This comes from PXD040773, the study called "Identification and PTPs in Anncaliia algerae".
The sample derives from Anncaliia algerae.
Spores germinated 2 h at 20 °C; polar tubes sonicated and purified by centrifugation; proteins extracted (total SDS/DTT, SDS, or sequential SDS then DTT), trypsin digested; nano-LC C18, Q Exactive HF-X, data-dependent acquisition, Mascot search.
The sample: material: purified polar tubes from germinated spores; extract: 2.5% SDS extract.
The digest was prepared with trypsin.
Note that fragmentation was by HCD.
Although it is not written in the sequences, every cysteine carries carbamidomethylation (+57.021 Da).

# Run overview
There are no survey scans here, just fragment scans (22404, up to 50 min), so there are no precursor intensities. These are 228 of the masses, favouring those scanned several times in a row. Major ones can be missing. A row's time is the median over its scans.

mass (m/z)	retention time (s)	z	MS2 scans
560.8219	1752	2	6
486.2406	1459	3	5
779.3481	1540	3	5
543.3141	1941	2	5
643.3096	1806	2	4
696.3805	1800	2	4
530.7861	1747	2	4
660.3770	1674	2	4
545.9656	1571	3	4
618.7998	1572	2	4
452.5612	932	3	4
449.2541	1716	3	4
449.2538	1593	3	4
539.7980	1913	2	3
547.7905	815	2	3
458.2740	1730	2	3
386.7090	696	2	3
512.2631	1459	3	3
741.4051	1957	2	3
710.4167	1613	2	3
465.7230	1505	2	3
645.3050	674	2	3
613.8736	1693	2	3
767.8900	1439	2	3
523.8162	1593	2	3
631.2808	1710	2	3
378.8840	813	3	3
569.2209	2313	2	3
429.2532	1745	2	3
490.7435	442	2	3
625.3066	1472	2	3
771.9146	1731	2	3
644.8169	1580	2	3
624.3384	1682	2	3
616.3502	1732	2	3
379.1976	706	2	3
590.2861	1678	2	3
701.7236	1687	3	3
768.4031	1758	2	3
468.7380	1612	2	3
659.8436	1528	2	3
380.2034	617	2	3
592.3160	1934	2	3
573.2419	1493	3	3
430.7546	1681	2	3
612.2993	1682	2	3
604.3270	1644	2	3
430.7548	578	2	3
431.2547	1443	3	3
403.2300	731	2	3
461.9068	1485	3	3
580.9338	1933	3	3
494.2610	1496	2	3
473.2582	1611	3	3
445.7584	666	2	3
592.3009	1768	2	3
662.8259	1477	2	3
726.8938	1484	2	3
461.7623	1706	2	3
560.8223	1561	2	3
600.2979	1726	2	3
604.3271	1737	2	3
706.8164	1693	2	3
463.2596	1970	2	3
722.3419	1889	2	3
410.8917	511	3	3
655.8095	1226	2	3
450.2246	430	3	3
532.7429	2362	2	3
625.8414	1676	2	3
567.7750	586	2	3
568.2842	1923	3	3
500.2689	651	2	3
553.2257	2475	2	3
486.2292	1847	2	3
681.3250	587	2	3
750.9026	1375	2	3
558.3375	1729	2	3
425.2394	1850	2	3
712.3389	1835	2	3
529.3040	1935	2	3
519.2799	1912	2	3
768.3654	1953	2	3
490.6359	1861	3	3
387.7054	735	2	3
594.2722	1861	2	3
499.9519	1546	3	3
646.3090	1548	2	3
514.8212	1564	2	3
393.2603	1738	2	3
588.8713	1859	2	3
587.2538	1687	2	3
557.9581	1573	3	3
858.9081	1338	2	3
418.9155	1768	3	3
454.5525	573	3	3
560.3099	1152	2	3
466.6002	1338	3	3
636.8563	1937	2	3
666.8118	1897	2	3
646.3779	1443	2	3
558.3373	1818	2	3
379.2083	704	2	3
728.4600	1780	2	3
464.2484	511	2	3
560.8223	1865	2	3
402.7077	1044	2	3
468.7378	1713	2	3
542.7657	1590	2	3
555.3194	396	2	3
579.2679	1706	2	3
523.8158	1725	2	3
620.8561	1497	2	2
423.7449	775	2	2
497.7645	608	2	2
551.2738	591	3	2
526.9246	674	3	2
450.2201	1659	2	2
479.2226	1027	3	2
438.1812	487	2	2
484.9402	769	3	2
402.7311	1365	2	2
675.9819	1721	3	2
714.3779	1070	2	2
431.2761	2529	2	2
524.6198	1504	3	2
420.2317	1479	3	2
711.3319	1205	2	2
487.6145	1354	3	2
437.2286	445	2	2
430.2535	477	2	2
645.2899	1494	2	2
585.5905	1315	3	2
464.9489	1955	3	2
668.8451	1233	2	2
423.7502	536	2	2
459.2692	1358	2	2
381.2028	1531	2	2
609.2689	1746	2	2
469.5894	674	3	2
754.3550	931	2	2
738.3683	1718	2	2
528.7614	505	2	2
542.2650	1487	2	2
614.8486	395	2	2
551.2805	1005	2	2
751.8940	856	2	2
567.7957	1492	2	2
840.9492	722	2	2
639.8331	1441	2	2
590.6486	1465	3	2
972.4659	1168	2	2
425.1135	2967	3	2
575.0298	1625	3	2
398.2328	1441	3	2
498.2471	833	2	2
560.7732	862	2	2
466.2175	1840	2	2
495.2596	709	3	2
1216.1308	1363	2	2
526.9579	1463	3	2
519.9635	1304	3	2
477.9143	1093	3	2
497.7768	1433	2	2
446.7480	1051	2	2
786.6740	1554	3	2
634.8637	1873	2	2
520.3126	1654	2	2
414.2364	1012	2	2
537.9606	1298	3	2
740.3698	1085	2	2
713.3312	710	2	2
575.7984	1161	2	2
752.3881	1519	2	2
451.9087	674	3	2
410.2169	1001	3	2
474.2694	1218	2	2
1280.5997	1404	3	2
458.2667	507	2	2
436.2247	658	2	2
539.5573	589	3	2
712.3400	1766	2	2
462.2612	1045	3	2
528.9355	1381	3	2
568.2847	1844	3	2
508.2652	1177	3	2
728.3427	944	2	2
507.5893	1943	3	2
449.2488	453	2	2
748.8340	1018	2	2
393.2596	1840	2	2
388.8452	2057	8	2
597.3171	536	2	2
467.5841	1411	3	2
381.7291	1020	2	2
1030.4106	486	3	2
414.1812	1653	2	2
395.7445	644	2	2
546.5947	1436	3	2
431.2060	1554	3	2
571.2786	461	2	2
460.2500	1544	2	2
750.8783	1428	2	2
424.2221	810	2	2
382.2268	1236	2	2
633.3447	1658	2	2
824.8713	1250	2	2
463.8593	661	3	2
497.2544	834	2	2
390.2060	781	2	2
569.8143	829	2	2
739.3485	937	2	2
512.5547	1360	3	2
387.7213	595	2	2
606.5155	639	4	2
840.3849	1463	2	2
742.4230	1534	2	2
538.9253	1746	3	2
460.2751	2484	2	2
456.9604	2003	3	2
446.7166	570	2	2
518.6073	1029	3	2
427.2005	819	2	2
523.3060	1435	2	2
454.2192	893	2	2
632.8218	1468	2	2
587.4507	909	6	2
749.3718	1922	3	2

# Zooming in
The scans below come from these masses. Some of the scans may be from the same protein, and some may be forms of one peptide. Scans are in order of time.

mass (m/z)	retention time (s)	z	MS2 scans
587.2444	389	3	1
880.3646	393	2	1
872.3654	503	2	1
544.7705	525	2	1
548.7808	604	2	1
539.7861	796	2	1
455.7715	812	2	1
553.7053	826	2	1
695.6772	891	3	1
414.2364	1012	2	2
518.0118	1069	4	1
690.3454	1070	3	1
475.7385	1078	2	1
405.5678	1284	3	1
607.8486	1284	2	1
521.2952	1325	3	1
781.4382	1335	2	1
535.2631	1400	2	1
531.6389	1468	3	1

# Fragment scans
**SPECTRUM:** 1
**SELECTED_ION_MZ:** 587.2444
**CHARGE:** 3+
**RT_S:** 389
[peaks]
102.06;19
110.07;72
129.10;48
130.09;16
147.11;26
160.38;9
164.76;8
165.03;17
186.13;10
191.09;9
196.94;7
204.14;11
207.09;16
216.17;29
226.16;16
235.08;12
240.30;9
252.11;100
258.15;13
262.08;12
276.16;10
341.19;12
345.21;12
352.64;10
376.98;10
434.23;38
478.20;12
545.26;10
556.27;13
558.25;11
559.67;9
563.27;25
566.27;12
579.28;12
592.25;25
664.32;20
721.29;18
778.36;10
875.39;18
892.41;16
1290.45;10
Peaks accounted for:
b2 252.11
imm. H 110.07
y1-H2O 129.10
y4 434.23
y1 147.11
b5 592.25
y5 563.27
y6 664.32
imm. E 102.06
b6 721.29
y8-NH3 875.39
y1-NH3 130.09
y8 892.41
y2-H2O 258.15
b2-NH3 235.08
b4 478.20
int M[Oxidation]N 262.08
y7 778.36
b6-NH3^2 352.64
y2 276.16
y5-H2O 545.26
Potential peptides:
1) HNPENEM[Oxidation]NNTEGTEK | 0.99
Source protein: Uncharacterized protein (H312_01427, A0A059F1T9)

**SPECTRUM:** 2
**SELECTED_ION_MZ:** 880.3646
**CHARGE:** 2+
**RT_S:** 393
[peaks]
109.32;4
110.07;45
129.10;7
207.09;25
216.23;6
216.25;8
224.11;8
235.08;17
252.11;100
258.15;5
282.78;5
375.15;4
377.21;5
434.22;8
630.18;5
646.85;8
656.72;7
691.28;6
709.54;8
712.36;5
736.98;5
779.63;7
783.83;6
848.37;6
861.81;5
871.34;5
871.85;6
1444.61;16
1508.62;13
Peaks accounted for:
b2 252.11
imm. H 110.07
b2-NH3 235.08
y13 1508.62
y4 434.22
a2 224.11
y1-H2O 129.10
prec-NH3^2 871.85
y3 377.21
y2-H2O 258.15
prec-H2O^2 871.34
Potential peptides:
1) HNPENEM[Oxidation]NNTEGTEK | 0.60
Source protein: Uncharacterized protein (H312_01427, A0A059F1T9), if the peptide is right

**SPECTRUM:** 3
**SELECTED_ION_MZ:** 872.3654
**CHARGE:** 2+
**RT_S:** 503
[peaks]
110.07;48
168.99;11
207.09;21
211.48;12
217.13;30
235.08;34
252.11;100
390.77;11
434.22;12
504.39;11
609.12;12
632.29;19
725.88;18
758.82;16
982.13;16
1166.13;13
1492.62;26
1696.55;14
Peaks accounted for:
b2 252.11
imm. H 110.07
b2-NH3 235.08
y13 1492.62
y4 434.22
Potential peptides:
1) HNPENEMNNTEGTEK | 0.60
Source protein: Uncharacterized protein (H312_01427, A0A059F1T9), if the peptide is right

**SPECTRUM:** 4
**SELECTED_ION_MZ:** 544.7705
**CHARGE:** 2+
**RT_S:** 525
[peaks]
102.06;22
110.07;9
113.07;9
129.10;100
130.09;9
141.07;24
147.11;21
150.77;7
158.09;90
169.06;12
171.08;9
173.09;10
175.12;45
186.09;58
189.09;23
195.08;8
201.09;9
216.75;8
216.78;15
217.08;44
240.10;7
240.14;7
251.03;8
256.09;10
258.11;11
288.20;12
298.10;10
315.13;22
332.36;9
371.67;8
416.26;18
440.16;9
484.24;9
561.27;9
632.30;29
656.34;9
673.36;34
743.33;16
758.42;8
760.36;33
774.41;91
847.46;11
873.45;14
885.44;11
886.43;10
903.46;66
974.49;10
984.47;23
Peaks accounted for:
y6 774.41
a2 158.09
y7 903.46
b2 186.09
y1 175.12
y5 673.36
imm. E 102.06
b3 315.13
y3 416.26
y2 288.20
b2-NH3 169.06
int QE 258.11
y7-H2O 885.44
y7-NH3 886.43
y8 974.49
int AE-CO 173.09
b3-NH3 298.10
y5-NH3 656.34
int AE 201.09
int QE-H2O 240.10
Potential peptides:
1) NAETQEQLR | 0.99
Source protein: Uncharacterized protein (H312_01427, A0A059F1T9)

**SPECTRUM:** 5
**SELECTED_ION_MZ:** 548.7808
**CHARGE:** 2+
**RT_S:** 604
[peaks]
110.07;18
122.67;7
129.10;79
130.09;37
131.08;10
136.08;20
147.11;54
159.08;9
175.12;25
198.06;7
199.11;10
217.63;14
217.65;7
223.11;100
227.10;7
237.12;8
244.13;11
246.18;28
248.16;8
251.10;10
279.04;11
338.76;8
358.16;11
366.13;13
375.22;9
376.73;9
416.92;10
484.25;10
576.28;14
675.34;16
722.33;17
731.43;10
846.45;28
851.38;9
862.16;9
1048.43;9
Peaks accounted for:
a2 223.11
y1-H2O 129.10
y1 147.11
y1-NH3 130.09
y2 246.18
y7 846.45
imm. Y 136.08
b6 722.33
b3 366.13
int DK 244.13
int EVE 358.16
y6 731.43
b2 251.10
b7 851.38
y3 375.22
Potential peptides:
1) SYDKEVEVK | 0.98
Source protein: Uncharacterized protein (H312_01427, A0A059F1T9)

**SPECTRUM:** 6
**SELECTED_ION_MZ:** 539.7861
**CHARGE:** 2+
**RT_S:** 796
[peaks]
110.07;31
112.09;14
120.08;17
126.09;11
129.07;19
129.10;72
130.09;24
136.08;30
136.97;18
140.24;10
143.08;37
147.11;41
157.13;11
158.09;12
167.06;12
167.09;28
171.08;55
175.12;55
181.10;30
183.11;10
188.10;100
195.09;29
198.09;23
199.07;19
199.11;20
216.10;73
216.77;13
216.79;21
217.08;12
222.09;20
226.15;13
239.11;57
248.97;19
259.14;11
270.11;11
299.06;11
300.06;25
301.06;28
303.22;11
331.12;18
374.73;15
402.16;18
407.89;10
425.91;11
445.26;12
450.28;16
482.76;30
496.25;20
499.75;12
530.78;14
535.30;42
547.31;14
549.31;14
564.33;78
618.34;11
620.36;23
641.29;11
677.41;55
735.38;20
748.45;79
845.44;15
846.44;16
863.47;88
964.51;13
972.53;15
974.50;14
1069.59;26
Peaks accounted for:
a2 188.10
y7 863.47
y6 748.45
y4 564.33
b2 216.10
y1-H2O 129.10
y5 677.41
y1 147.11
y8^2 482.76
y1-NH3 130.09
b2-H2O 198.09
b2-NH3 199.07
b3 331.12
b4 402.16
imm. F 120.08
y3 450.28
y7-NH3 846.44
y6^2 374.73
prec-H2O^2 530.78
imm. R-NH3 112.09
y8 964.51
int TD 217.08
y2 303.22
Potential peptides:
1) NTDALNFRK | 0.99
Source protein: Uncharacterized protein (H312_01427, A0A059F1T9)

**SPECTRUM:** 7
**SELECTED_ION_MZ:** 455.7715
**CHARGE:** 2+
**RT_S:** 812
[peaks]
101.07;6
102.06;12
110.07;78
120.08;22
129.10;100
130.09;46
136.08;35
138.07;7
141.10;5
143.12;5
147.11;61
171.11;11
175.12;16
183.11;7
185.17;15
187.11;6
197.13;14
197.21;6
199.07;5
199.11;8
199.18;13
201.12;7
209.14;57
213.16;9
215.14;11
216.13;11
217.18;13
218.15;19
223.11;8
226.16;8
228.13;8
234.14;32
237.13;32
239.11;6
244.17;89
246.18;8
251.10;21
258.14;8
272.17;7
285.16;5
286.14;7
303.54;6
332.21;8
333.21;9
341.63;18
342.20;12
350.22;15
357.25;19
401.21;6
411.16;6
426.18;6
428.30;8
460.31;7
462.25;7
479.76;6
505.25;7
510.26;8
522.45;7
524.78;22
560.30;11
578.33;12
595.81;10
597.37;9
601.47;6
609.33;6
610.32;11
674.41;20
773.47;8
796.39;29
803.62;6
Peaks accounted for:
y1-H2O 129.10
imm. H 110.07
y1 147.11
a2 209.14
y1-NH3 130.09
y2 234.14
b2 237.13
y6 674.41
b3 350.22
b5 578.33
imm. E 102.06
int LVE 342.20
y2-H2O 216.13
y3 333.21
b3-H2O 332.21
y4 462.25
Potential peptides:
1) HVLVEVSK | 0.99
Source protein: protein kinase C (H312_01353, A0A059F270)

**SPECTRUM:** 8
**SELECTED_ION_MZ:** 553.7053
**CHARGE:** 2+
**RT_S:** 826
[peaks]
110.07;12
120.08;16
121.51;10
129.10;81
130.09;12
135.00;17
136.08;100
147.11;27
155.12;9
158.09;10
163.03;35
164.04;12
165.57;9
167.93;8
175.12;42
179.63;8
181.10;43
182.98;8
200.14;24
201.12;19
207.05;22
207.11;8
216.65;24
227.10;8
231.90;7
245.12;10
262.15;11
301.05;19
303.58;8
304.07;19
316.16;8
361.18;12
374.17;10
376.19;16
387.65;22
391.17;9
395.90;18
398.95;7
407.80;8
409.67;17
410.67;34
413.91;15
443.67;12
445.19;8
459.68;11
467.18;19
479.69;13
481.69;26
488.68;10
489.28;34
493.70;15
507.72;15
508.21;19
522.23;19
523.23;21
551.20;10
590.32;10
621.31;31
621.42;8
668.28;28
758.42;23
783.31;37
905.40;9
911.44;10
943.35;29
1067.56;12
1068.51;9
Peaks accounted for:
imm. Y 136.08
y1 175.12
y6 783.31
y7 943.35
y5 668.28
imm. F 120.08
y3 361.18
y1-NH3 158.09
Potential peptides:
1) YCDFCGER | 0.85
Source protein: protein kinase C (H312_01353, A0A059F270)

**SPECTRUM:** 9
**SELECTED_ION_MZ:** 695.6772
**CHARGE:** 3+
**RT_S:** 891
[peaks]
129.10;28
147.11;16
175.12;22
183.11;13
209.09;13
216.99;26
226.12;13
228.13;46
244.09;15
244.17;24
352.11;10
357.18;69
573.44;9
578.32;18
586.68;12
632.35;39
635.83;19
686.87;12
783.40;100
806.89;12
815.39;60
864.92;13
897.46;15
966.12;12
Peaks accounted for:
y13-CH4SO^2 783.40
b3 357.18
y13^2 815.39
b2 228.13
y1 175.12
y10^2 635.83
y9^2 578.32
int NE 244.09
y14^2 864.92
y13-NH3^2 806.89
Potential peptides:
1) LNEVPM[Oxidation]DDKDRPYHIAR | 0.90
Source protein: Uncharacterized protein (H312_01427, A0A059F1T9)

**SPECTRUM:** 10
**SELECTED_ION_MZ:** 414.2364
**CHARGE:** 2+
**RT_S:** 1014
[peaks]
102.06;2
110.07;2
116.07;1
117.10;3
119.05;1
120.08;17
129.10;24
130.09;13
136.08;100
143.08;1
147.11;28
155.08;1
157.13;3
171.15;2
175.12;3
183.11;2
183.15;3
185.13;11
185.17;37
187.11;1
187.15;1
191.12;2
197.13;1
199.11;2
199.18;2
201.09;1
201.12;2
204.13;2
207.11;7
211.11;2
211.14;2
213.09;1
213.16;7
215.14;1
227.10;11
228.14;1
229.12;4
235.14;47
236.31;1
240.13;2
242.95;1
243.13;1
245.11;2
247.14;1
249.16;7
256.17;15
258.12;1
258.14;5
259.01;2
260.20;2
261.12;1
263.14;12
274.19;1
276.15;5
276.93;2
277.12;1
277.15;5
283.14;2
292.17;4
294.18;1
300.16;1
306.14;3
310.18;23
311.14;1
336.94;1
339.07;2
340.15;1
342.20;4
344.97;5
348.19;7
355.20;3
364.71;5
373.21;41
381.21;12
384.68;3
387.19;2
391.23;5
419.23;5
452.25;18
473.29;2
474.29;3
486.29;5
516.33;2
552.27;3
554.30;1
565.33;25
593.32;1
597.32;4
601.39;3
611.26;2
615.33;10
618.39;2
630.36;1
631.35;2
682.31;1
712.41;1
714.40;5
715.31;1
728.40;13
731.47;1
Peaks accounted for:
imm. Y 136.08
a2 235.14
y1 147.11
y5 565.33
y1-H2O 129.10
y2 310.18
y4 452.25
int LAA 256.17
y6 728.40
y1-NH3 130.09
y3 381.21
b2 263.14
int LA 185.13
int YLA 348.19
int YL-CO 249.16
int YL 277.15
int YLAA 419.23
y2-H2O 292.17
int LA-CO 157.13
int AAY 306.14
int AA 143.08
Potential peptides:
1) VYLAAYK | 0.99
Source protein: Uncharacterized protein (H312_01427, A0A059F1T9)

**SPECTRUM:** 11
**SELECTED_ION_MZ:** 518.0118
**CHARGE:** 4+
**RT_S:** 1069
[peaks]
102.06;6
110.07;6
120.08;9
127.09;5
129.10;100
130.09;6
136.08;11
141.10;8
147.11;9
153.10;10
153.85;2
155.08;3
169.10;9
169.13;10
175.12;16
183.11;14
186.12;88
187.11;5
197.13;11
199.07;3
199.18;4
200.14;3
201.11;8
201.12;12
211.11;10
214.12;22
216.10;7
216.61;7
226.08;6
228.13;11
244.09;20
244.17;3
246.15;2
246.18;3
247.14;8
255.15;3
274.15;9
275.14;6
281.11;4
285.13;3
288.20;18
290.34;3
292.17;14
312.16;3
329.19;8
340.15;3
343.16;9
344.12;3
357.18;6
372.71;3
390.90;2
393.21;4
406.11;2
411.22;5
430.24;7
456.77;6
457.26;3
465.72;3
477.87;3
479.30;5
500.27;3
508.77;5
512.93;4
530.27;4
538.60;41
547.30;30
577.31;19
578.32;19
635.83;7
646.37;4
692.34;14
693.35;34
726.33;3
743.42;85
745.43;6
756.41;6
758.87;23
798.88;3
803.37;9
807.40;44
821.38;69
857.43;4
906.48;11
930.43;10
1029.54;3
Relative to scan 9, this peptide measures about 15.99 Da lighter. Shared peaks include that scan's b2, b3, y1, y9^2 and y10^2. Shifted by that mass, divided by the ion's charge: scan 9's y13^2 to 807.40.
Peaks accounted for:
y13^2 807.40
y13^3 538.60
y11^2 693.35
y12^2 758.87
y9^2 578.32
y1 175.12
b2 228.13
imm. Y 136.08
b2-NH3 211.11
int NEV 343.16
y10^2 635.83
imm. H 110.07
imm. E 102.06
b3 357.18
y6 756.41
y7^2 456.77
y13-NH3^2 798.88
int PMD 344.12
a2 200.14
b3-NH3 340.15
y2 246.15
Potential peptides:
1) LNEVPMDDKDRPYHIAR | 0.99
Source protein: Uncharacterized protein (H312_01427, A0A059F1T9)

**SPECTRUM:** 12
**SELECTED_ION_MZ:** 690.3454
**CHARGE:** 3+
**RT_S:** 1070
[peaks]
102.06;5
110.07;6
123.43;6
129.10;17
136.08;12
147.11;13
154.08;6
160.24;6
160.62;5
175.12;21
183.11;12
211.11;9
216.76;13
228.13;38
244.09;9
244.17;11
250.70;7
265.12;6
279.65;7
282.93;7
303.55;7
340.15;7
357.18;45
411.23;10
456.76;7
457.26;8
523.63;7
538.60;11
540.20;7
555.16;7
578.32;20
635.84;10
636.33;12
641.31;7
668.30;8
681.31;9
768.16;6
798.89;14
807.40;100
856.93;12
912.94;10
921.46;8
The same neutral mass as scan 11, at another charge and at about the same time. The peaks in common include scan 11's b2, b3, y1, y7^2, y9^2, y10^2 and y13^2.
Peaks accounted for:
y13^2 807.40
b3 357.18
b2 228.13
y1 175.12
y9^2 578.32
y13-NH3^2 798.89
y14^2 856.93
imm. Y 136.08
y10^2 635.84
y15-NH3^2 912.94
int NE 244.09
b2-NH3 211.11
y15^2 921.46
y7^2 456.76
b3-NH3 340.15
imm. H 110.07
Potential peptides:
1) LNEVPMDDKDRPYHIAR | 0.90
Source protein: Uncharacterized protein (H312_01427, A0A059F1T9)

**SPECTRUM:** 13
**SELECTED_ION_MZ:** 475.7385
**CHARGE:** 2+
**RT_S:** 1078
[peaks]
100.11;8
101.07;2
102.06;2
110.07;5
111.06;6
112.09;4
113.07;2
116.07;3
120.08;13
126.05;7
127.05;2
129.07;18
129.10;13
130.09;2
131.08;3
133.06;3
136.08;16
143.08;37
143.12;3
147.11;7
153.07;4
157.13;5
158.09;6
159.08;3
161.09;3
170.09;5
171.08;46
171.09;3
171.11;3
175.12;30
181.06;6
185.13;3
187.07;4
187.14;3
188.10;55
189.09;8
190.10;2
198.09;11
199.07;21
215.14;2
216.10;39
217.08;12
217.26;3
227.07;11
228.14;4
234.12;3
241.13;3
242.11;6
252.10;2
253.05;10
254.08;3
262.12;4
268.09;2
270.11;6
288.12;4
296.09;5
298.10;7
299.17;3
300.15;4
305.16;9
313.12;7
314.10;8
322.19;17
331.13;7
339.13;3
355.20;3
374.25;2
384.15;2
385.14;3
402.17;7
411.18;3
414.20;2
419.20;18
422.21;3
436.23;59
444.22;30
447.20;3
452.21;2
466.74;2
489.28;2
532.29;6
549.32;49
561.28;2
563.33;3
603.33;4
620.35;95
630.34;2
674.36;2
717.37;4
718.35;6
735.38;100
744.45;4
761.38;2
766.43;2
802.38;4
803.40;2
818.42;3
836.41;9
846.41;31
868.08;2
Compared with scan 6, this peptide measures about 128.10 Da lighter. Shared peaks include scan 6's b2 and b3. Shifted by that mass: that scan's y2 to 175.12 (y1 here), y3 to 322.19 (y2 here), y4 to 436.23 (y3 here), y5 to 549.32 (y4 here), y6 to 620.35 (y5 here).
Peaks accounted for:
y6 735.38
y5 620.35
y3 436.23
a2 188.10
y4 549.32
b2 216.10
y1 175.12
b2-NH3 199.07
y3-NH3 419.20
y2 322.19
imm. F 120.08
int TD 217.08
b2-H2O 198.09
y2-NH3 305.16
b3-NH3 314.10
int TD-CO 189.09
b3-H2O 313.12
b3 331.13
int TDA-H2O 270.11
y1-NH3 158.09
y6-NH3 718.35
y4-NH3 532.29
int AL-CO 157.13
int LN 228.14
int DAL 300.15
imm. R-NH3 112.09
y5-NH3 603.33
y6-H2O 717.37
int DA 187.07
int TDA 288.12
int NF 262.12
int DA-CO 159.08
int NF-CO 234.12
y7-H2O 818.42
int AL 185.13
int ALN 299.17
b4-NH3 385.14
prec-H2O^2 466.74
int DALN 414.20
b4-H2O 384.15
Potential peptides:
1) NTDALNFR | 0.99
Source protein: Uncharacterized protein (H312_01427, A0A059F1T9)

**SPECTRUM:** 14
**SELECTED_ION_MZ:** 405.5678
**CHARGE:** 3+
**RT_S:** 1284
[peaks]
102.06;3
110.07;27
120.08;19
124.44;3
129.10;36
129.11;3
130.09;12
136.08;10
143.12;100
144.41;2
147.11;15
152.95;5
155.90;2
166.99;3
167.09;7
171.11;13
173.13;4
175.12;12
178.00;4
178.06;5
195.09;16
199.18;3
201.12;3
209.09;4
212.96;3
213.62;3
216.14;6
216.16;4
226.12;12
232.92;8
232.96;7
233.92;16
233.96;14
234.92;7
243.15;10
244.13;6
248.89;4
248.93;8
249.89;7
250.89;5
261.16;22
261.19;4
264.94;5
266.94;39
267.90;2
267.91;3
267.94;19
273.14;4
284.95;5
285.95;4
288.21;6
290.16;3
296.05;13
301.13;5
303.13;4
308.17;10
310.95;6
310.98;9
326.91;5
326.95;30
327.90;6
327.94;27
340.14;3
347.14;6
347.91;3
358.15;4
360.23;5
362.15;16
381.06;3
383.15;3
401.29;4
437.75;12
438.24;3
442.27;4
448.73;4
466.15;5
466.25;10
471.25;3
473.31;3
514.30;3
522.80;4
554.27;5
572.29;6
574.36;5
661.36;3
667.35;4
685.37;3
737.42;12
Peaks accounted for:
a2 143.12
y1-H2O 129.10
imm. H 110.07
y2 261.16
y1 147.11
b2 171.11
y7^2 437.75
y6 737.42
y1-NH3 130.09
imm. Y 136.08
int IGH 308.17
y8^2 466.25
y2-H2O 243.15
y2-NH3 244.13
y3 360.23
y5 574.36
int GHY 358.15
y9^2 522.80
y4 473.31
Potential peptides:
1) GIIGHYTLVNK | 0.99
Source protein: Uncharacterized protein (H312_01427, A0A059F1T9)

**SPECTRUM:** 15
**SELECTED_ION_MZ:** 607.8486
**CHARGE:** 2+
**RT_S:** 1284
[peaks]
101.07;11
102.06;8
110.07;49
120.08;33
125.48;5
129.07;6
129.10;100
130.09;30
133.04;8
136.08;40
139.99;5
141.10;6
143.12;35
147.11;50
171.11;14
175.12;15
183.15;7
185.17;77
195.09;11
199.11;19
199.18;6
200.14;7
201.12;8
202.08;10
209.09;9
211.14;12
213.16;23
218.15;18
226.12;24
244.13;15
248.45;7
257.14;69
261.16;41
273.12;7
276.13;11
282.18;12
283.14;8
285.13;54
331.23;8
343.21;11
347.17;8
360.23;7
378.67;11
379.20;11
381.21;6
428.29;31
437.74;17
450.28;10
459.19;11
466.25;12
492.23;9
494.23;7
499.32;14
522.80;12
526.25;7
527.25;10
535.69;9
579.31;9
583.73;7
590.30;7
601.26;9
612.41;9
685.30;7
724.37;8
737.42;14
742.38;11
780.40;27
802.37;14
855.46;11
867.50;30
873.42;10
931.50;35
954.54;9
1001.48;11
Same neutral mass as scan 14, in a different charge state and at about the same time. Shared peaks include scan 14's b2, y1, y2, y3, y6, y7^2, y8^2 and y9^2.
Peaks accounted for:
y1-H2O 129.10
y1 147.11
imm. H 110.07
y2 261.16
imm. Y 136.08
y8 931.50
a2 143.12
y1-NH3 130.09
y7^2 437.74
y2-NH3 244.13
b2 171.11
y6 737.42
y8^2 466.25
y9^2 522.80
b8 855.46
b7 742.38
b9 954.54
b7-H2O 724.37
y3 360.23
Potential peptides:
1) GIIGHYTLVNK | 0.99
Source protein: Uncharacterized protein (H312_01427, A0A059F1T9)

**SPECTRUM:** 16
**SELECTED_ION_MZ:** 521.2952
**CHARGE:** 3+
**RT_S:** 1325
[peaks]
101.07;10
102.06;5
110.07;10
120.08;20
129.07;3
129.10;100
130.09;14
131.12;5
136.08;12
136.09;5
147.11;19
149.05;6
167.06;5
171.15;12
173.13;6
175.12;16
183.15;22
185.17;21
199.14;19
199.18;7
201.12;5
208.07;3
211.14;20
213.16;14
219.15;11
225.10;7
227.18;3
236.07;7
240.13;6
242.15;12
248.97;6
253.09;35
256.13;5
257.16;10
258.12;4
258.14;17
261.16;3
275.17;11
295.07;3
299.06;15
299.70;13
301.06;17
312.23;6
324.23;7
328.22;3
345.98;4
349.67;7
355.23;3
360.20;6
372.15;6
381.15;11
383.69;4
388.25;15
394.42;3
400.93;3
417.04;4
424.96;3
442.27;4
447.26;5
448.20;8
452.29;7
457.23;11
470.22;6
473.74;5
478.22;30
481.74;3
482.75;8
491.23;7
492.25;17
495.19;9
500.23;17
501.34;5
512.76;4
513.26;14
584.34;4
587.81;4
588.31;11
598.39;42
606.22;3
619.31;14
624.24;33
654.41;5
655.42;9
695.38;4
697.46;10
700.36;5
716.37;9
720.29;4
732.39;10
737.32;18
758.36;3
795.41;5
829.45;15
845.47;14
Peaks accounted for:
y1-H2O 129.10
y5 598.39
b2 253.09
b5 624.24
y1 147.11
b6 737.32
y2-NH3 258.14
y3 388.25
y1-NH3 130.09
y5^2 299.70
y2 275.17
b3 381.15
y6 697.46
imm. H 110.07
imm. Q 101.07
y2-H2O 257.16
b4 495.19
b8^2 482.75
int PIL 324.23
a2 225.10
int PILQ 452.29
int QNE 372.15
imm. E 102.06
b8-H2O^2 473.74
y4 501.34
b6-NH3 720.29
b10^2 587.81
b5-H2O 606.22
int ILQ 355.23
Potential peptides:
1) DHQNEIKVPILQK | 0.99
Source protein: Uncharacterized protein (H312_01427, A0A059F1T9)

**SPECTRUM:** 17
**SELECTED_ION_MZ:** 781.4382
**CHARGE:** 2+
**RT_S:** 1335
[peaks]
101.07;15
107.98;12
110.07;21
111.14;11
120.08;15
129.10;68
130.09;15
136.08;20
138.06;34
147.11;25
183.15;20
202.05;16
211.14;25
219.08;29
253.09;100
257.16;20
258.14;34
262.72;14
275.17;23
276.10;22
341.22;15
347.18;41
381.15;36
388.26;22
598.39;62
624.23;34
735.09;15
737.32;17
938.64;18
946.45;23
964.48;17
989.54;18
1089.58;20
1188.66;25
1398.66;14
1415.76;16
The same neutral mass as scan 16, at another charge and at about the same time. Shared peaks include scan 16's b2, b3, b5, b6, y1, y2, y3 and y5.
Peaks accounted for:
b2 253.09
y1-H2O 129.10
y5 598.39
b3 381.15
b5 624.23
y2-NH3 258.14
int PI 211.14
y1 147.11
y2 275.17
y3 388.26
imm. H 110.07
y2-H2O 257.16
int PI-CO 183.15
y8 938.64
b6 737.32
b8 964.48
b12 1415.76
imm. Q 101.07
y1-NH3 130.09
Potential peptides:
1) DHQNEIKVPILQK | 0.99
Source protein: Uncharacterized protein (H312_01427, A0A059F1T9)

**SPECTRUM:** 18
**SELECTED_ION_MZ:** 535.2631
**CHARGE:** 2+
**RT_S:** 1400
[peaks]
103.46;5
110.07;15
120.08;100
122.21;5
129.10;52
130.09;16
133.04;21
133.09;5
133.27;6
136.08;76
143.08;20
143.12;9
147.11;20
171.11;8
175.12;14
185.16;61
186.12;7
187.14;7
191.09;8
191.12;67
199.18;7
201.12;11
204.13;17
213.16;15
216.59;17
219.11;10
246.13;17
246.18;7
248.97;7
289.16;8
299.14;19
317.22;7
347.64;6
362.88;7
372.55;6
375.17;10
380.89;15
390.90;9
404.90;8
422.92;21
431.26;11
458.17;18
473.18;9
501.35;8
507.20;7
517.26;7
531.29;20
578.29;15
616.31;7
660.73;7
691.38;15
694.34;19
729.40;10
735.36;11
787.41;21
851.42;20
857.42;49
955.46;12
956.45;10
Peaks accounted for:
imm. F 120.08
a2 191.12
y1-H2O 129.10
imm. C(cam) 133.04
y7-CH4SO 787.41
y7 851.42
y1 147.11
y2 204.13
y1-NH3 130.09
y6 691.38
y5 578.29
y4 431.26
int IM[Oxidation]N 375.17
b2 219.11
y2-H2O 186.12
y3 317.22
Potential peptides:
1) AFCIM[Oxidation]NLGK | 0.99
Source protein: Uncharacterized protein (H312_01427, A0A059F1T9)

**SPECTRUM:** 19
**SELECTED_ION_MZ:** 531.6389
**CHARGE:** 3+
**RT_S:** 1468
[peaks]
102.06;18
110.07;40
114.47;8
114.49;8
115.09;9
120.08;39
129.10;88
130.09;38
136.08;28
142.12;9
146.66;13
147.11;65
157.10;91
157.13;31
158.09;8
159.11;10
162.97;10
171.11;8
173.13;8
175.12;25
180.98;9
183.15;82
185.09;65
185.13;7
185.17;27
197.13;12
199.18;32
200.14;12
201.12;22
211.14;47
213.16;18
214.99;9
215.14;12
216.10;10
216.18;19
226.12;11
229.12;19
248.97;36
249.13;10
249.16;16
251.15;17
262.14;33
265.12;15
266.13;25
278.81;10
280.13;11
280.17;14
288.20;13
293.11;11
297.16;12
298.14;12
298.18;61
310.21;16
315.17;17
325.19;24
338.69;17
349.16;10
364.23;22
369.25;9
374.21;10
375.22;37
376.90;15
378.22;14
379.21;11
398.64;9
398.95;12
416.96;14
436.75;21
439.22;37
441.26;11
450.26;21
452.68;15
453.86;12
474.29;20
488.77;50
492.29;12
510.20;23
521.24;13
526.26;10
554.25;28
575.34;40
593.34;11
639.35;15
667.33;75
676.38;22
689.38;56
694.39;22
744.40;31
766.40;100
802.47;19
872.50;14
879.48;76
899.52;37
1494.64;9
Peaks accounted for:
y1-H2O 129.10
y1 147.11
y6 689.38
imm. H 110.07
y5 575.34
y1-NH3 130.09
y8 899.52
y3 375.22
y2 262.14
a2 199.18
int PLN 325.19
b6 694.39
b6-H2O 676.38
b3 364.23
y8^2 450.26
y4 474.29
y7 802.47
int NTV 315.17
b6-H2O^2 338.69
int NTV-H2O 297.16
b4 492.29
b5 593.34
y8-H2O^2 441.26
Potential peptides:
1) ILHQTTPLNTVLDK | 0.99
Source protein: Aminopeptidase (H312_00581, A0A059F3S8)

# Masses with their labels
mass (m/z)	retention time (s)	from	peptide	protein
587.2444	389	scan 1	HNPENEM[Oxidation]NNTEGTEK	Uncharacterized protein (A0A059F1T9)
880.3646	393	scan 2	HNPENEM[Oxidation]NNTEGTEK (uncertain)	Uncharacterized protein (A0A059F1T9), if the peptide is right
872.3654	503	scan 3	HNPENEMNNTEGTEK (uncertain)	Uncharacterized protein (A0A059F1T9), if the peptide is right
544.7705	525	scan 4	NAETQEQLR	Uncharacterized protein (A0A059F1T9)
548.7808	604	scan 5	SYDKEVEVK	Uncharacterized protein (A0A059F1T9)
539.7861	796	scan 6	NTDALNFRK	Uncharacterized protein (A0A059F1T9)
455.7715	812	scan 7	HVLVEVSK	protein kinase C (A0A059F270)
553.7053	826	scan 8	YCDFCGER	protein kinase C (A0A059F270)
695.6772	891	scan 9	LNEVPM[Oxidation]DDKDRPYHIAR	Uncharacterized protein (A0A059F1T9)
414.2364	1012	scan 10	VYLAAYK	Uncharacterized protein (A0A059F1T9)
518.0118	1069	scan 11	LNEVPMDDKDRPYHIAR	Uncharacterized protein (A0A059F1T9)
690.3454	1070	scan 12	LNEVPMDDKDRPYHIAR	Uncharacterized protein (A0A059F1T9)
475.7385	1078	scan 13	NTDALNFR	Uncharacterized protein (A0A059F1T9)
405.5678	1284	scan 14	GIIGHYTLVNK	Uncharacterized protein (A0A059F1T9)
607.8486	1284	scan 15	GIIGHYTLVNK	Uncharacterized protein (A0A059F1T9)
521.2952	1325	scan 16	DHQNEIKVPILQK	Uncharacterized protein (A0A059F1T9)
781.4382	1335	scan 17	DHQNEIKVPILQK	Uncharacterized protein (A0A059F1T9)
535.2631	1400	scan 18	AFCIM[Oxidation]NLGK	Uncharacterized protein (A0A059F1T9)
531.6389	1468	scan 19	ILHQTTPLNTVLDK	Aminopeptidase (A0A059F3S8)

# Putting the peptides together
- Scans 1, 4, 5, 6, 9, 10, 11, 12, 13, 14, 15, 16, 17 and 18: 10 peptides of Uncharacterized protein (H312_01427, A0A059F1T9). These scans cover residues 17-25, 29-43, 70-76, 116-124, 142-150, 165-175, 189-197, 203-215 and 335-351 of its 421 residues. Scans 2 and 3 may belong here too.
- Scans 7 and 8: 2 peptides of protein kinase C (H312_01353, A0A059F270). These scans cover residues 317-324 and 435-442 of its 697 residues.